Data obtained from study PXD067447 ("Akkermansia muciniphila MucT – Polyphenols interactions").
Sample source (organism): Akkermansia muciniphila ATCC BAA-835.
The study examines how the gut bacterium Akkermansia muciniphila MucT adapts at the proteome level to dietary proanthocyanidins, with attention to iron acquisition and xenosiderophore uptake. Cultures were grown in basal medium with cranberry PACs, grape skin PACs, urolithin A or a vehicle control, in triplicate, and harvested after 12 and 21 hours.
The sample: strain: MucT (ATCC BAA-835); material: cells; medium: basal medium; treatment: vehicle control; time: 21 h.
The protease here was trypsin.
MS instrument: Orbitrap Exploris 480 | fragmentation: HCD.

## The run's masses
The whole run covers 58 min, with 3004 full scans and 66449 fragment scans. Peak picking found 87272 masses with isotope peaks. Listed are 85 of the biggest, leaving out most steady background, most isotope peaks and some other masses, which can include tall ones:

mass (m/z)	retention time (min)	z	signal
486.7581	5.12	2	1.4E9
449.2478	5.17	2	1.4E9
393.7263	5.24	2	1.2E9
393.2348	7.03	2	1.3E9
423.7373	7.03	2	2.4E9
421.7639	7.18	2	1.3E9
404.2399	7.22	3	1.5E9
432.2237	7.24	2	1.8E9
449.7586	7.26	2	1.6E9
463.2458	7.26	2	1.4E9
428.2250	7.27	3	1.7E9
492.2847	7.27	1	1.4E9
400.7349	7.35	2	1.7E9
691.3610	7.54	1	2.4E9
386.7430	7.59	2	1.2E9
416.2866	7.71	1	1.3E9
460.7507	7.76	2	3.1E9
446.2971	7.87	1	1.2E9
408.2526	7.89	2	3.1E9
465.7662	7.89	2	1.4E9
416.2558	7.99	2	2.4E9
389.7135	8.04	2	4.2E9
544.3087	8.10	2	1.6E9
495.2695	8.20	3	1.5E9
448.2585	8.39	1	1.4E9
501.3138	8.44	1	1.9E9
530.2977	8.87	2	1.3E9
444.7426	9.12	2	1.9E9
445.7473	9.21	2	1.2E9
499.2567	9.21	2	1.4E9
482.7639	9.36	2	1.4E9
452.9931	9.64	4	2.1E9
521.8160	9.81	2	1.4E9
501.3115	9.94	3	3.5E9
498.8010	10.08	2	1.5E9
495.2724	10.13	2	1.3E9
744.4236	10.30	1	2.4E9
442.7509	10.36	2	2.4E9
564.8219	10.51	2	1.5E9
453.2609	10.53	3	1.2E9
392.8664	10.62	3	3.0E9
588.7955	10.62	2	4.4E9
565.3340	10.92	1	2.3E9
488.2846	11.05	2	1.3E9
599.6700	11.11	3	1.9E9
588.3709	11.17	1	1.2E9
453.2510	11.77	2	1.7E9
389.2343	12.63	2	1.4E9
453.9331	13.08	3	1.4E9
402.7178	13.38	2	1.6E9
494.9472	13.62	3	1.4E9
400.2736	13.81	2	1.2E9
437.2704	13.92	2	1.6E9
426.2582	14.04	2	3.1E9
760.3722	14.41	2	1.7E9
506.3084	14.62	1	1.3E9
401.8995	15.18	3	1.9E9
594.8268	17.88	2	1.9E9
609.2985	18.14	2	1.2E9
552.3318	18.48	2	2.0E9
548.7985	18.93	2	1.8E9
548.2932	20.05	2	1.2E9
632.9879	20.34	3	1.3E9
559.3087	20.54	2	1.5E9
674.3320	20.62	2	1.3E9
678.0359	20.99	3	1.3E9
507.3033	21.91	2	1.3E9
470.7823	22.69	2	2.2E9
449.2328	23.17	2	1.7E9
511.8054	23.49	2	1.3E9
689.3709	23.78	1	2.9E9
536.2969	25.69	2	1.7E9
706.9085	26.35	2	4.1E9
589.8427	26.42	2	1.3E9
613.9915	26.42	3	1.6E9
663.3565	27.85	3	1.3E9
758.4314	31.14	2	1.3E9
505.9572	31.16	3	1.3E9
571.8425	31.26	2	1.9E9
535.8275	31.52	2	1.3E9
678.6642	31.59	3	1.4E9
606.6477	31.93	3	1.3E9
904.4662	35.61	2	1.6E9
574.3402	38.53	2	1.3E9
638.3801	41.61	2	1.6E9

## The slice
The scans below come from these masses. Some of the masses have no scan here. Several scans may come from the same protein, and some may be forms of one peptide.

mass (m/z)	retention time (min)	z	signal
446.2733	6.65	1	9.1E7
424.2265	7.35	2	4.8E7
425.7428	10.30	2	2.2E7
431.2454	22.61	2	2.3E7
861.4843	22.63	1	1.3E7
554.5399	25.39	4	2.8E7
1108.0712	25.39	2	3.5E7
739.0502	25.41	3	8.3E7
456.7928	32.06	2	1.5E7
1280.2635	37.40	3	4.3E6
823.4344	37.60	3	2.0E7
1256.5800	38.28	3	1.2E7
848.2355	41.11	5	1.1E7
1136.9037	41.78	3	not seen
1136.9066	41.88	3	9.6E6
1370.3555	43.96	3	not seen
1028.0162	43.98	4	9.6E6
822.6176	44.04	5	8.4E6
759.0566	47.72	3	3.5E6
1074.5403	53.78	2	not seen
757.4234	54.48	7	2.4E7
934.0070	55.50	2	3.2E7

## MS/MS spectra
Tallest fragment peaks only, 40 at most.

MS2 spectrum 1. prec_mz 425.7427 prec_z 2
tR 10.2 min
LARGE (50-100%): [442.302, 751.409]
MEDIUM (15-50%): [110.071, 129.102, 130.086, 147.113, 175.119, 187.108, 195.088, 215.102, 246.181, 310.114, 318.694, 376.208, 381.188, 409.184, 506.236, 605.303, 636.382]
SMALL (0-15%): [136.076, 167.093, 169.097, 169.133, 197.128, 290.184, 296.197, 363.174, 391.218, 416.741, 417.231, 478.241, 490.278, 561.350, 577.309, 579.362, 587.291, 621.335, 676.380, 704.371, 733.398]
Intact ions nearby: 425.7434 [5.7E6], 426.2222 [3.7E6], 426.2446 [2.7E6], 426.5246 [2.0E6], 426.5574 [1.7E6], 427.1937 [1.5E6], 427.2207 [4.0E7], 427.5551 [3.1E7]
Peptide: VDGHPVVK
Match probability: 0.99
From: Aspartate-semialdehyde dehydrogenase (asd, B2URK5)
Peaks accounted for:
imm(H)	110.07
y1-H2O	129.10
y1-NH3	130.09
y1	147.11
GH-CO internal	167.09
PV-CO internal	169.13
a2	187.11
GH internal	195.09
PV internal	197.13
b2	215.10
y2	246.18
y5++	290.18
PVV internal	296.20
DGH internal	310.11
y6++	318.69
y7++	376.21
a4	381.19
b4	409.18
precursor-H2O++	416.74
precursor-NH3++	417.23
y4	442.30
a5	478.24
b5	506.24
a6	577.31
y5	579.36
b6-H2O	587.29
b6	605.30
y6	636.38
a7	676.38
b7	704.37
y7-H2O	733.40
y7	751.41

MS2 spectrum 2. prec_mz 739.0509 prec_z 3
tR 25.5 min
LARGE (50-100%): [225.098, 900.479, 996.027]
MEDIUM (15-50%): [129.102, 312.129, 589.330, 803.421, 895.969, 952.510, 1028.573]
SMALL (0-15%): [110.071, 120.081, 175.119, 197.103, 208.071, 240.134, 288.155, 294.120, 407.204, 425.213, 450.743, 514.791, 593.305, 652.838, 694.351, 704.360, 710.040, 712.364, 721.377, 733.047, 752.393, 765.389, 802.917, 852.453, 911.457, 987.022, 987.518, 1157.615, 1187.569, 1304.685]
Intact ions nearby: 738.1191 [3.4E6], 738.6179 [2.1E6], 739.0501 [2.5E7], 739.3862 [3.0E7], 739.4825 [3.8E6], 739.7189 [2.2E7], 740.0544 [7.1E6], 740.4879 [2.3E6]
Peptide: SHSISVTAQFEKPVDLETAR
Match probability: 0.99
From: Aspartate-semialdehyde dehydrogenase (asd, B2URK5)
Peaks accounted for:
imm(H)	110.07
imm(F)	120.08
y1	175.12
a2	197.10
b2	225.10
SIS internal	288.16
b3-H2O	294.12
b3	312.13
b4-H2O	407.20
b4	425.21
y8++	450.74
y9++	514.79
y5	589.33
b6-H2O	593.31
b7-H2O	694.35
y6	704.36
y19+++	710.04
b7	712.36
precursor-H2O+++	733.05
y13++	752.39
b8-H2O	765.39
y14++	802.92
y7	803.42
y15++	852.45
y16++	895.97
y8	900.48
b9	911.46
y17++	952.51
y18-H2O++	987.02
y18-NH3++	987.52
y18++	996.03
y9	1028.57
y10	1157.62
b11	1187.57
y11	1304.69

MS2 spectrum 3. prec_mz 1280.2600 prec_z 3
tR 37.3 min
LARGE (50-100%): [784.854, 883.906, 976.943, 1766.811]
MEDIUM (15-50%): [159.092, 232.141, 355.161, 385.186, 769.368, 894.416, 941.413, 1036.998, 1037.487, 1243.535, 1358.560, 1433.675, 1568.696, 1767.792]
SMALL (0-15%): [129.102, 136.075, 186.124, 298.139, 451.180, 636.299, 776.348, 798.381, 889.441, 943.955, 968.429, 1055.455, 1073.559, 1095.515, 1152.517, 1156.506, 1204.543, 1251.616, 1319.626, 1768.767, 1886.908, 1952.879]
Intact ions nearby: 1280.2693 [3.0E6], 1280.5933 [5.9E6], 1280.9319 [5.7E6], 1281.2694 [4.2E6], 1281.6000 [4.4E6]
Peptide: SAYEGKPGVALMDNPAEGVWPTPLDSTNGDTC[Propionamide]YVGR
Match probability: 0.35
From: Aspartate-semialdehyde dehydrogenase (asd, B2URK5), if the peptide is right
Peaks accounted for:
imm(Y)	136.08
imm(W)	159.09
GK internal	186.12
y2	232.14
PAE internal	298.14
PAEG internal	355.16
y6++	385.19
b4	451.18
b6	636.30
y6	769.37
y14-NH3++	776.35
y14++	784.85
y16++	883.91
b9	889.44
b18++	894.42
y8	941.41
b19++	943.96
y17-NH3++	968.43
y17++	976.94
b20++	1037.00
y9	1055.46
b11	1073.56
y10	1156.51
y11	1243.54
b13	1319.63
y12	1358.56
b14	1433.68
y14	1568.70
y16	1766.81
b19	1886.91
y17	1952.88

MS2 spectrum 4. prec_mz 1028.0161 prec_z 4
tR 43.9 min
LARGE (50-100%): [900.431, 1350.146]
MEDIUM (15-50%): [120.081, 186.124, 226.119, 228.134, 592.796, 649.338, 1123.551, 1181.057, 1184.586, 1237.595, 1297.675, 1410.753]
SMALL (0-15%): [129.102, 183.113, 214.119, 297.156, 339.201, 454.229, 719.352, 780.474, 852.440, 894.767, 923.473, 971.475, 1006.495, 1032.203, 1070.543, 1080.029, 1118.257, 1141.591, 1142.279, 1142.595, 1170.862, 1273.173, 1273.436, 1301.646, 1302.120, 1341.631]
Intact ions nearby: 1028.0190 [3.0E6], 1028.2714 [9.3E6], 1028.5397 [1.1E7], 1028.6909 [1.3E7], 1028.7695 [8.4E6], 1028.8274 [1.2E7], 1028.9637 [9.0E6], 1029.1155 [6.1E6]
Peptide: NVYPHQIAFNLLPQIDSFTENGYTKEELKMLNEGR
Match probability: 0.90
From: Aspartate-semialdehyde dehydrogenase (asd, B2URK5)
Peaks accounted for:
imm(F)	120.08
a2	186.12
b2	214.12
PQ internal	226.12
NL internal	228.13
LPQ internal	339.20
PQID internal	454.23
b10++	592.80
b11++	649.34
y6	719.35
b7	852.44
y23+++	900.43
b8	923.47
y17++	1006.50
b9	1070.54
y18++	1080.03
y19++	1123.55
y20++	1181.06
b10	1184.59
y21++	1237.60
b11	1297.68
y23-NH3++	1341.63
y23++	1350.15
b12	1410.75

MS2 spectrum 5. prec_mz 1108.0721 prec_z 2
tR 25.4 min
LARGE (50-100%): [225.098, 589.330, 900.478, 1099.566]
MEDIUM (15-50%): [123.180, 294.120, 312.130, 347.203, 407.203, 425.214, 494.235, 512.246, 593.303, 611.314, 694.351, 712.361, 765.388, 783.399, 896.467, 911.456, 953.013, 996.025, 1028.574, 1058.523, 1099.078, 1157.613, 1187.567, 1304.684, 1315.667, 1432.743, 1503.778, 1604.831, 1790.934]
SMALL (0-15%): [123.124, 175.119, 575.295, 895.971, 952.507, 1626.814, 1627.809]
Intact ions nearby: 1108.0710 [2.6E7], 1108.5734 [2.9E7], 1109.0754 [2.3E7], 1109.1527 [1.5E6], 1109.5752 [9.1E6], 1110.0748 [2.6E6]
The same neutral mass as scan 2, in a different charge state and at about the same time. The peaks in common include scan 2's y5, y8, y9, y10, y11, y16++, y17++ and y18++.
Peptide: SHSISVTAQFEKPVDLETAR
Match probability: 0.99
From: Aspartate-semialdehyde dehydrogenase (asd, B2URK5)
Peaks accounted for:
y1	175.12
b2	225.10
b3-H2O	294.12
b3	312.13
y3	347.20
b4-H2O	407.20
b4	425.21
b5-H2O	494.24
b5	512.25
y5	589.33
b6-H2O	593.30
b6	611.31
b7-H2O	694.35
b7	712.36
b8-H2O	765.39
b8	783.40
y16++	895.97
y16++ 13C	896.47
y8	900.48
b9	911.46
y17++	952.51
y17++ 13C	953.01
y18++	996.03
y9	1028.57
b10	1058.52
precursor-NH3++	1099.57
y10	1157.61
b11	1187.57
y11	1304.68
b12	1315.67
y12	1432.74
y13	1503.78
y14	1604.83
b15	1626.81
b15 13C	1627.81
y16	1790.93

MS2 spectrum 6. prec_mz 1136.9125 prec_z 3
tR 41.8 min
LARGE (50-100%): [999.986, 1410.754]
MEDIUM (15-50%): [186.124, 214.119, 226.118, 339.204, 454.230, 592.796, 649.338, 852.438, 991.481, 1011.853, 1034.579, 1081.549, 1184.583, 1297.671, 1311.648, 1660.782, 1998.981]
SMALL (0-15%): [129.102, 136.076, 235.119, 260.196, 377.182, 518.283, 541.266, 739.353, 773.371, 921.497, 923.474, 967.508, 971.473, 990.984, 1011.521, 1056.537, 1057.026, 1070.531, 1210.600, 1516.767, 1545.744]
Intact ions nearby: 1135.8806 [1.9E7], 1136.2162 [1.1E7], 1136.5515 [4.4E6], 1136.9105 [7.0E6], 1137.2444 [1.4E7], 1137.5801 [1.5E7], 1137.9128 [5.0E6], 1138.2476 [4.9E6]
Compared with scan 4, the neutral mass is about 700.32 Da lighter. The peaks in common include scan 4's b7, b8, b9, b10, b10++, b11, b11++ and b12. Moved by the same mass, divided by the ion's charge: scan 4's y23++ to 999.99 (y17++ here).
Peptide: NVYPHQIAFNLLPQIDSFTENGYTKEELK
Match probability: 0.99
From: Aspartate-semialdehyde dehydrogenase (asd, B2URK5)
Peaks accounted for:
y1-H2O	129.10
imm(Y)	136.08
a2	186.12
b2	214.12
PQ internal	226.12
PH internal	235.12
y2	260.20
LPQ internal	339.20
b3	377.18
PQID internal	454.23
y4	518.28
b10++	592.80
b11++	649.34
b6	739.35
y13++	773.37
b7	852.44
b8	923.47
y8	967.51
y17-H2O++	990.98
y17-NH3++	991.48
y17++	999.99
y26+++	1011.52
y26+++ 13C	1011.85
y18++	1056.54
b9	1070.53
y9	1081.55
b10	1184.58
y10	1210.60
b11	1297.67
y11	1311.65
b12	1410.75
y26++	1516.77
y13	1545.74
y14	1660.78
y17	1998.98

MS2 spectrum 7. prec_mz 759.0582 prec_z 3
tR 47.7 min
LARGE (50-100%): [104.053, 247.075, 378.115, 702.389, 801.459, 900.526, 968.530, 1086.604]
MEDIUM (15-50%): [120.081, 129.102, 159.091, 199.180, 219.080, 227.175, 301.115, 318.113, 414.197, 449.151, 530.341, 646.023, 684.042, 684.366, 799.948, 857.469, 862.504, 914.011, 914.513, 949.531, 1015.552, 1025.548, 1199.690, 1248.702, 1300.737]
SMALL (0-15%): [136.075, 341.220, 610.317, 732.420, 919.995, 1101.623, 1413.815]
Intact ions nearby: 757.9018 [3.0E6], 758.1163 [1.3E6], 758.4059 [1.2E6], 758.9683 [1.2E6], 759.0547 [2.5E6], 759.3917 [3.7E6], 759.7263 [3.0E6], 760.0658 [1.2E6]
Peptide: MDMAIDNALTLWVVGDQVRK
Match probability: 0.99
From: Aspartate-semialdehyde dehydrogenase (asd, B2URK5)
Peaks accounted for:
imm(M)	104.05
y1-H2O	129.10
imm(W)	159.09
a2	219.08
b2	247.08
DNA internal	301.12
DMA internal	318.11
b3	378.12
AIDN internal	414.20
b4	449.15
y4	530.34
y6	702.39
y14++	799.95
y7	801.46
y15++	857.47
y8	900.53
y16++	914.01
y16++ 13C	914.51
y17++	949.53
y9	1086.60
y10	1199.69
y11	1300.74
y12	1413.82

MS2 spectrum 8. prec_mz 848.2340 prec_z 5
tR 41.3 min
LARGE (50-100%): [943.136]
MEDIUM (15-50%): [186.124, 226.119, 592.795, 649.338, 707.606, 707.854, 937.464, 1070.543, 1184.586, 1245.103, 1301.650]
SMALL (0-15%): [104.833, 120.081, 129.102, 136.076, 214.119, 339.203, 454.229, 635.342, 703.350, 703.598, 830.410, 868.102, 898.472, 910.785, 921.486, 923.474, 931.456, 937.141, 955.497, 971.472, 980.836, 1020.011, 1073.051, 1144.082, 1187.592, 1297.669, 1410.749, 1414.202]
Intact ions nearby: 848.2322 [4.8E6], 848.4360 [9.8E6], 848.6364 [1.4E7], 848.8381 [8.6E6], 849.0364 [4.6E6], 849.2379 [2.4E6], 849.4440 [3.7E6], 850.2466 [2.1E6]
Relative to scan 4, the neutral mass is about 128.10 Da heavier. Recurring here: scan 4's b2, b8, b9, b10, b10++, b11, b11++ and b12. Moved by the same mass, divided by the ion's charge: scan 4's y18++ to 1144.08 (y19++ here), y19++ to 1187.59 (y20++ here), y20++ to 1245.10 (y21++ here), y21++ to 1301.65 (y22++ here), y23++ to 1414.20 (y24++ here).
Peptide: NVYPHQIAFNLLPQIDSFTENGYTKEELKMLNEGRK
Match probability: 0.90
From: Aspartate-semialdehyde dehydrogenase (asd, B2URK5)
Peaks accounted for:
imm(F)	120.08
y1-H2O	129.10
imm(Y)	136.08
a2	186.12
b2	214.12
PQ internal	226.12
LPQ internal	339.20
PQID internal	454.23
b10++	592.80
b11++	649.34
y21+++	830.41
y22+++	868.10
y15++	898.47
y23+++	910.79
b8	923.47
y24+++	943.14
y16++	955.50
y25+++	980.84
y17++	1020.01
b9	1070.54
y19++	1144.08
b10	1184.59
y20++	1187.59
y21++	1245.10
b11	1297.67
y22++	1301.65
b12	1410.75
y24++	1414.20

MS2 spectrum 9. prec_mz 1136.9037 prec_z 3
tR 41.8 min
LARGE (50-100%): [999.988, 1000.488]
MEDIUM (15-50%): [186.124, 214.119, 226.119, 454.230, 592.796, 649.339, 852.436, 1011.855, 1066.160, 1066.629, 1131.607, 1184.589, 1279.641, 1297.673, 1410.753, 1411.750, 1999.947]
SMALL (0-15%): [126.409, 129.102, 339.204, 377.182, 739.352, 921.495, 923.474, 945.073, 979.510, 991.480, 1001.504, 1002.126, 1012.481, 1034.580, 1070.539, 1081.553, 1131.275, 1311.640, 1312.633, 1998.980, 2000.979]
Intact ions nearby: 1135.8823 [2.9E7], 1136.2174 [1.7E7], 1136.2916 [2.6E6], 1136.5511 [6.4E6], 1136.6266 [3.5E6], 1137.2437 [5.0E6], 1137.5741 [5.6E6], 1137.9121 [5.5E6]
Same precursor as scan 6 and at about the same time. Shared peaks include scan 6's b10++, b11, b11++, b12, y9, y11, y17 and y17++.
Peptide: NVYPHQIAFNLLPQIDSFTENGYTKEELK
Match probability: 0.90
From: Aspartate-semialdehyde dehydrogenase (asd, B2URK5)
Peaks accounted for:
y1-H2O	129.10
a2	186.12
b2	214.12
PQ internal	226.12
LPQ internal	339.20
b3	377.18
PQID internal	454.23
b10++	592.80
b11++	649.34
b6	739.35
b7	852.44
b8	923.47
y17-NH3++	991.48
y17++	999.99
y17++ 13C	1000.49
b9	1070.54
y9	1081.55
b10	1184.59
b11	1297.67
y11	1311.64
y11 13C	1312.63
b12	1410.75
b12 13C	1411.75
y17	1998.98

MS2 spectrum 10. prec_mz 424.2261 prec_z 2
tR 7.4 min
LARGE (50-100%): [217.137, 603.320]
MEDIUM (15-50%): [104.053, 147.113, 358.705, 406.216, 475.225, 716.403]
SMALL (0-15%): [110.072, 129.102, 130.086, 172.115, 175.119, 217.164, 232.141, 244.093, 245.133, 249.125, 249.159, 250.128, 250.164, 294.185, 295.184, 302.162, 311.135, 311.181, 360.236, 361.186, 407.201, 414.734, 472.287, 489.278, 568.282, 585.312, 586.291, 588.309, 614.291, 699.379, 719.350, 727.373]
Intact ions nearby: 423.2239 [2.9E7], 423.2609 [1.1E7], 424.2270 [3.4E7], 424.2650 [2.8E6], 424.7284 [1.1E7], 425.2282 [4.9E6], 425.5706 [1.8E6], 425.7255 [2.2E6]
Peptide: MLNEGRK
Match probability: 0.99
From: Aspartate-semialdehyde dehydrogenase (asd, B2URK5)
Peaks accounted for:
imm(M)	104.05
y1-H2O	129.10
y1-NH3	130.09
y1	147.11
a2	217.14
NE internal	244.09
b2	245.13
y5++	302.16
y6++	358.71
y3	360.24
y4	489.28
y5-H2O	585.31
y5-NH3	586.29
y5	603.32
y6-NH3	699.38
y6	716.40

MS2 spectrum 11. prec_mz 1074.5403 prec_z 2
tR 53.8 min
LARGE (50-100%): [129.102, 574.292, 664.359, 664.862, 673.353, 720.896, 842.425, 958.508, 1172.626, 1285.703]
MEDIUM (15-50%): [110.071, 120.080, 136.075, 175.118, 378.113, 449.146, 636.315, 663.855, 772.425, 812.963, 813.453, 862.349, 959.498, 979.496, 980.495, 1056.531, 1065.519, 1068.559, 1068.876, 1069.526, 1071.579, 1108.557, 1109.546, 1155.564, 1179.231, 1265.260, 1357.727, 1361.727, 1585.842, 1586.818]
Peptide: MDMAIDNALTLWVVGDQVR with an M+1 precursor
Match probability: 0.99
From: Aspartate-semialdehyde dehydrogenase (asd, B2URK5)
Peaks accounted for:
y1	175.12
b3	378.11
b4	449.15
y5	574.29
y6	673.35
y7	772.43
b8	862.35
y8	958.51
precursor-NH3++	1065.52
y9	1071.58
y10	1172.63
y11	1285.70
y14	1585.84

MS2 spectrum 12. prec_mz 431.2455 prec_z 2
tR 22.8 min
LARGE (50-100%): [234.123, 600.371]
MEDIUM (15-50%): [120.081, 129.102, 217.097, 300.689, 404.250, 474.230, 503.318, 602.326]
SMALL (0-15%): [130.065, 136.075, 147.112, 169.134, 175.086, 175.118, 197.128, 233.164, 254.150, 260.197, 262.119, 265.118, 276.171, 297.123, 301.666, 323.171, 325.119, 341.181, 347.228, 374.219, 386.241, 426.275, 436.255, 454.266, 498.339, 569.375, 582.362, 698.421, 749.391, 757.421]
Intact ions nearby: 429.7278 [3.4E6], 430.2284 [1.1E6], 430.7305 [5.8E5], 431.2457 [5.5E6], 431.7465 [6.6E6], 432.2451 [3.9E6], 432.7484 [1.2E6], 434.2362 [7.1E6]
Peptide: NFPVGSLK
Match probability: 0.99
From: Aspartate-semialdehyde dehydrogenase (asd, B2URK5)
Peaks accounted for:
imm(F)	120.08
y1-H2O	129.10
y1	147.11
PV-CO internal	169.13
PV internal	197.13
a2	234.12
PVG internal	254.15
y2	260.20
b2	262.12
y6++	300.69
PVGS internal	341.18
y3	347.23
y4-H2O	386.24
y4	404.25
PVGSL internal	454.27
y5	503.32
y6-H2O	582.36
y6	600.37

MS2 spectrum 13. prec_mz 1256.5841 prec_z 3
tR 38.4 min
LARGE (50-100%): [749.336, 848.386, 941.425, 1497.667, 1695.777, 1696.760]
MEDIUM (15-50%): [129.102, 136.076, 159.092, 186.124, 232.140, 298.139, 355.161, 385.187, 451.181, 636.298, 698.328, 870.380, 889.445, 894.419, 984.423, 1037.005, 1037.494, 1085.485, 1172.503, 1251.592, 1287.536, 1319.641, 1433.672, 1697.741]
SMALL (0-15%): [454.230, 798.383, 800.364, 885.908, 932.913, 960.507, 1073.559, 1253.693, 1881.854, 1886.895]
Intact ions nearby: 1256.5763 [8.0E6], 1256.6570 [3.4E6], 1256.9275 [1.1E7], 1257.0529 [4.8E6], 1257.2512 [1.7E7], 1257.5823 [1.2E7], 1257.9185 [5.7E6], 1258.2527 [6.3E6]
Peptide: SAYEGKPGVALMDNPAEGVWPTPLDSTNGDTCYVGR
Match probability: 0.90
From: Aspartate-semialdehyde dehydrogenase (asd, B2URK5)
Peaks accounted for:
imm(Y)	136.08
imm(W)	159.09
GK internal	186.12
y2	232.14
PAE internal	298.14
PAEG internal	355.16
WPT internal	385.19
b4	451.18
PAEGV internal	454.23
b6	636.30
y6	698.33
y14++	749.34
y16++	848.39
y8	870.38
b18-NH3++	885.91
b9	889.45
b18++	894.42
y17-NH3++	932.91
y17++	941.43
y9	984.42
b20++	1037.01
b11	1073.56
y10	1085.49
y11	1172.50
y12	1287.54
b13	1319.64
b14	1433.67
y14	1497.67
y16	1695.78
y17	1881.85
b19	1886.90

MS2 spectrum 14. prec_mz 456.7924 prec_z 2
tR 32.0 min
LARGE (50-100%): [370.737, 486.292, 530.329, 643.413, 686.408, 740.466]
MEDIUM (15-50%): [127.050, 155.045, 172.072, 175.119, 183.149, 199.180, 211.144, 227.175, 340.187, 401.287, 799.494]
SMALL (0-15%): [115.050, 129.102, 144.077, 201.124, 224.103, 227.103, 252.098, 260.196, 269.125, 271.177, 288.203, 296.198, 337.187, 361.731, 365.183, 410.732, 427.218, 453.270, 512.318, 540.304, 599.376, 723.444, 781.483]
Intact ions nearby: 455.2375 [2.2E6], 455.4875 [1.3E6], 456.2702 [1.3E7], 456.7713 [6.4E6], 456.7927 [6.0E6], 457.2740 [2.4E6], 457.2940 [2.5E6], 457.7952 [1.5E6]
Peptide: ILSLPELK
Match probability: 0.99
From: Aspartate-semialdehyde dehydrogenase (asd, B2URK5)
Peaks accounted for:
y1-H2O	129.10
a2	199.18
b2	227.18
y2	260.20
b3-H2O	296.20
LPE internal	340.19
SLPE internal	427.22
LPEL internal	453.27
y4	486.29
y5	599.38
y6	686.41
y7-H2O	781.48
y7	799.49
Probably mixed in: GNPLELLR (2+), giving b2 172.07, y1 175.12, b3 269.13, y2 288.20, y3 401.29, y4 530.33, y5 643.41, y6 740.47

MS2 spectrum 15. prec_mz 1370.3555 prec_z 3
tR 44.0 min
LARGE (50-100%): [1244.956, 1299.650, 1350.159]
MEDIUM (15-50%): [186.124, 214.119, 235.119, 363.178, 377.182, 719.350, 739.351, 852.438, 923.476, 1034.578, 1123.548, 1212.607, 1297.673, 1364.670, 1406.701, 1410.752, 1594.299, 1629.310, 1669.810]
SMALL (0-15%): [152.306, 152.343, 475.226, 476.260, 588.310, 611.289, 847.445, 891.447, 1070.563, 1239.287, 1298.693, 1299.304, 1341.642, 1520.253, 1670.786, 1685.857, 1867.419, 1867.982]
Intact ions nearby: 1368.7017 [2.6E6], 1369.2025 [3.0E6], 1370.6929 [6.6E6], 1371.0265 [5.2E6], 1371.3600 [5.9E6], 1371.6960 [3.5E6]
Same neutral mass as scan 4, in a different charge state and at about the same time. The peaks in common include scan 4's b2, b7, b8, b11, b12, y6, y19++ and y23++.
Peptide: NVYPHQIAFNLLPQIDSFTENGYTKEELKMLNEGR
Match probability: 0.90
From: Aspartate-semialdehyde dehydrogenase (asd, B2URK5)
Peaks accounted for:
a2	186.12
b2	214.12
PH internal	235.12
PHQ internal	363.18
b3	377.18
y4	475.23
PHQI internal	476.26
y5	588.31
b5	611.29
y6	719.35
b6	739.35
y7	847.45
b7	852.44
y15++	891.45
b8	923.48
y19++	1123.55
b21-H2O++	1212.61
y32+++	1244.96
b11	1297.67
y23-NH3++	1341.64
y23++	1350.16
precursor-NH3+++	1364.67
y24++	1406.70
b12	1410.75
y26++	1520.25
y28++	1629.31
y29++	1685.86

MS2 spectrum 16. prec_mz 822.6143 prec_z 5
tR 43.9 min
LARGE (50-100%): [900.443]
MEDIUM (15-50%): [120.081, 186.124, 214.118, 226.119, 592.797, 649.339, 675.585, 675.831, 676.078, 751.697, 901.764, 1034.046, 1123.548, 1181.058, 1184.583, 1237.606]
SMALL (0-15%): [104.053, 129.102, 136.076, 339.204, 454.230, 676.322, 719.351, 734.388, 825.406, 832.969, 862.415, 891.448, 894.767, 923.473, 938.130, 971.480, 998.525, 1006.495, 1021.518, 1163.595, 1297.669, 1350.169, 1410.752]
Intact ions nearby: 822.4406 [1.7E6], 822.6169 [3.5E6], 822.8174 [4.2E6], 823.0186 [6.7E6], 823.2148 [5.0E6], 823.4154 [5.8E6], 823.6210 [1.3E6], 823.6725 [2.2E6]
Same neutral mass as scan 4, at another charge and at about the same time. Shared peaks include that scan's b12, y6, y17++, y19++, y20++, y21++, y23++ and y23+++.
Peptide: NVYPHQIAFNLLPQIDSFTENGYTKEELKMLNEGR
Match probability: 0.90
From: Aspartate-semialdehyde dehydrogenase (asd, B2URK5)
Peaks accounted for:
imm(M)	104.05
imm(F)	120.08
imm(Y)	136.08
a2	186.12
b2	214.12
PQ internal	226.12
LPQ internal	339.20
PQID internal	454.23
b10++	592.80
b11++	649.34
y6	719.35
y21+++	825.41
y15++	891.45
y23+++	900.44
b8	923.47
y24+++	938.13
y17++	1006.50
y19++	1123.55
y20++	1181.06
b10	1184.58
y21++	1237.61
b11	1297.67
y23++	1350.17
b12	1410.75

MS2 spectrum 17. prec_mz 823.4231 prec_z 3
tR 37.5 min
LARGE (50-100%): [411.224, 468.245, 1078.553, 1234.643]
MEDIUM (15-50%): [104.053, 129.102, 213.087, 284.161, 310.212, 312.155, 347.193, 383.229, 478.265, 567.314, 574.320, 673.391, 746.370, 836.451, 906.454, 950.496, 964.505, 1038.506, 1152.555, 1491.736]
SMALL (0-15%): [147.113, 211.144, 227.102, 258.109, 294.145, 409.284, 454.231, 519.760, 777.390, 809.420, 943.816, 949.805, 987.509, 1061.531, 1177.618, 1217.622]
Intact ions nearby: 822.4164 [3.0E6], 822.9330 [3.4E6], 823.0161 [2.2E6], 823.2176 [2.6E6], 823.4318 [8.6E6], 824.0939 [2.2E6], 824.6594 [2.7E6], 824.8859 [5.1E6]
Peptide: QEPDVPLVVPEINPEAAFNHPR
Match probability: 0.60
From: Aspartate-semialdehyde dehydrogenase (asd, B2URK5), if the peptide is right
Peaks accounted for:
b2	258.11
y9++	519.76
y13++	746.37
y9	1038.51
y10	1152.56
y13	1491.74

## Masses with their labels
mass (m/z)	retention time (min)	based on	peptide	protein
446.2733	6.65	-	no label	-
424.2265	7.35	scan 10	MLNEGRK	asd
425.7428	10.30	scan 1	VDGHPVVK	asd
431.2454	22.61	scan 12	NFPVGSLK	asd
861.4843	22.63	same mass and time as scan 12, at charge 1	NFPVGSLK	asd
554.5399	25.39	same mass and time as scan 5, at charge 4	SHSISVTAQFEKPVDLETAR	asd
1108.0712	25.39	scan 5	SHSISVTAQFEKPVDLETAR	asd
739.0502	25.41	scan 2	SHSISVTAQFEKPVDLETAR	asd
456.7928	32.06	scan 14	ILSLPELK	asd
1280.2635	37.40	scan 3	SAYEGKPGVALMDNPAEGVWPTPLDSTNGDTC[Propionamide]YVGR (only a guess)	asd, if the peptide is right
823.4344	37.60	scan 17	QEPDVPLVVPEINPEAAFNHPR (uncertain)	asd, if the peptide is right
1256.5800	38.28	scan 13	SAYEGKPGVALMDNPAEGVWPTPLDSTNGDTCYVGR	asd
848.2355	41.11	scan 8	NVYPHQIAFNLLPQIDSFTENGYTKEELKMLNEGRK	asd
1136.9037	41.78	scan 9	NVYPHQIAFNLLPQIDSFTENGYTKEELK	asd
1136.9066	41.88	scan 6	NVYPHQIAFNLLPQIDSFTENGYTKEELK	asd
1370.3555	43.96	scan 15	NVYPHQIAFNLLPQIDSFTENGYTKEELKMLNEGR	asd
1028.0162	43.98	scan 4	NVYPHQIAFNLLPQIDSFTENGYTKEELKMLNEGR	asd
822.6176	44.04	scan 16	NVYPHQIAFNLLPQIDSFTENGYTKEELKMLNEGR	asd
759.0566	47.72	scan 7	MDMAIDNALTLWVVGDQVRK	asd
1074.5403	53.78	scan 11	MDMAIDNALTLWVVGDQVR with an M+1 precursor	asd
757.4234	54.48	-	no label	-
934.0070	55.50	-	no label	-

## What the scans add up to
- Scans 1, 2, 4, 5, 6, 7, 8, 9, 10, 11, 12, 13, 14, 15 and 16: 11 peptides of Aspartate-semialdehyde dehydrogenase (asd, B2URK5). These scans cover residues 28-35, 179-230, 243-298 and 301-320 of its 336 residues. Scans 3 and 17 may belong here too.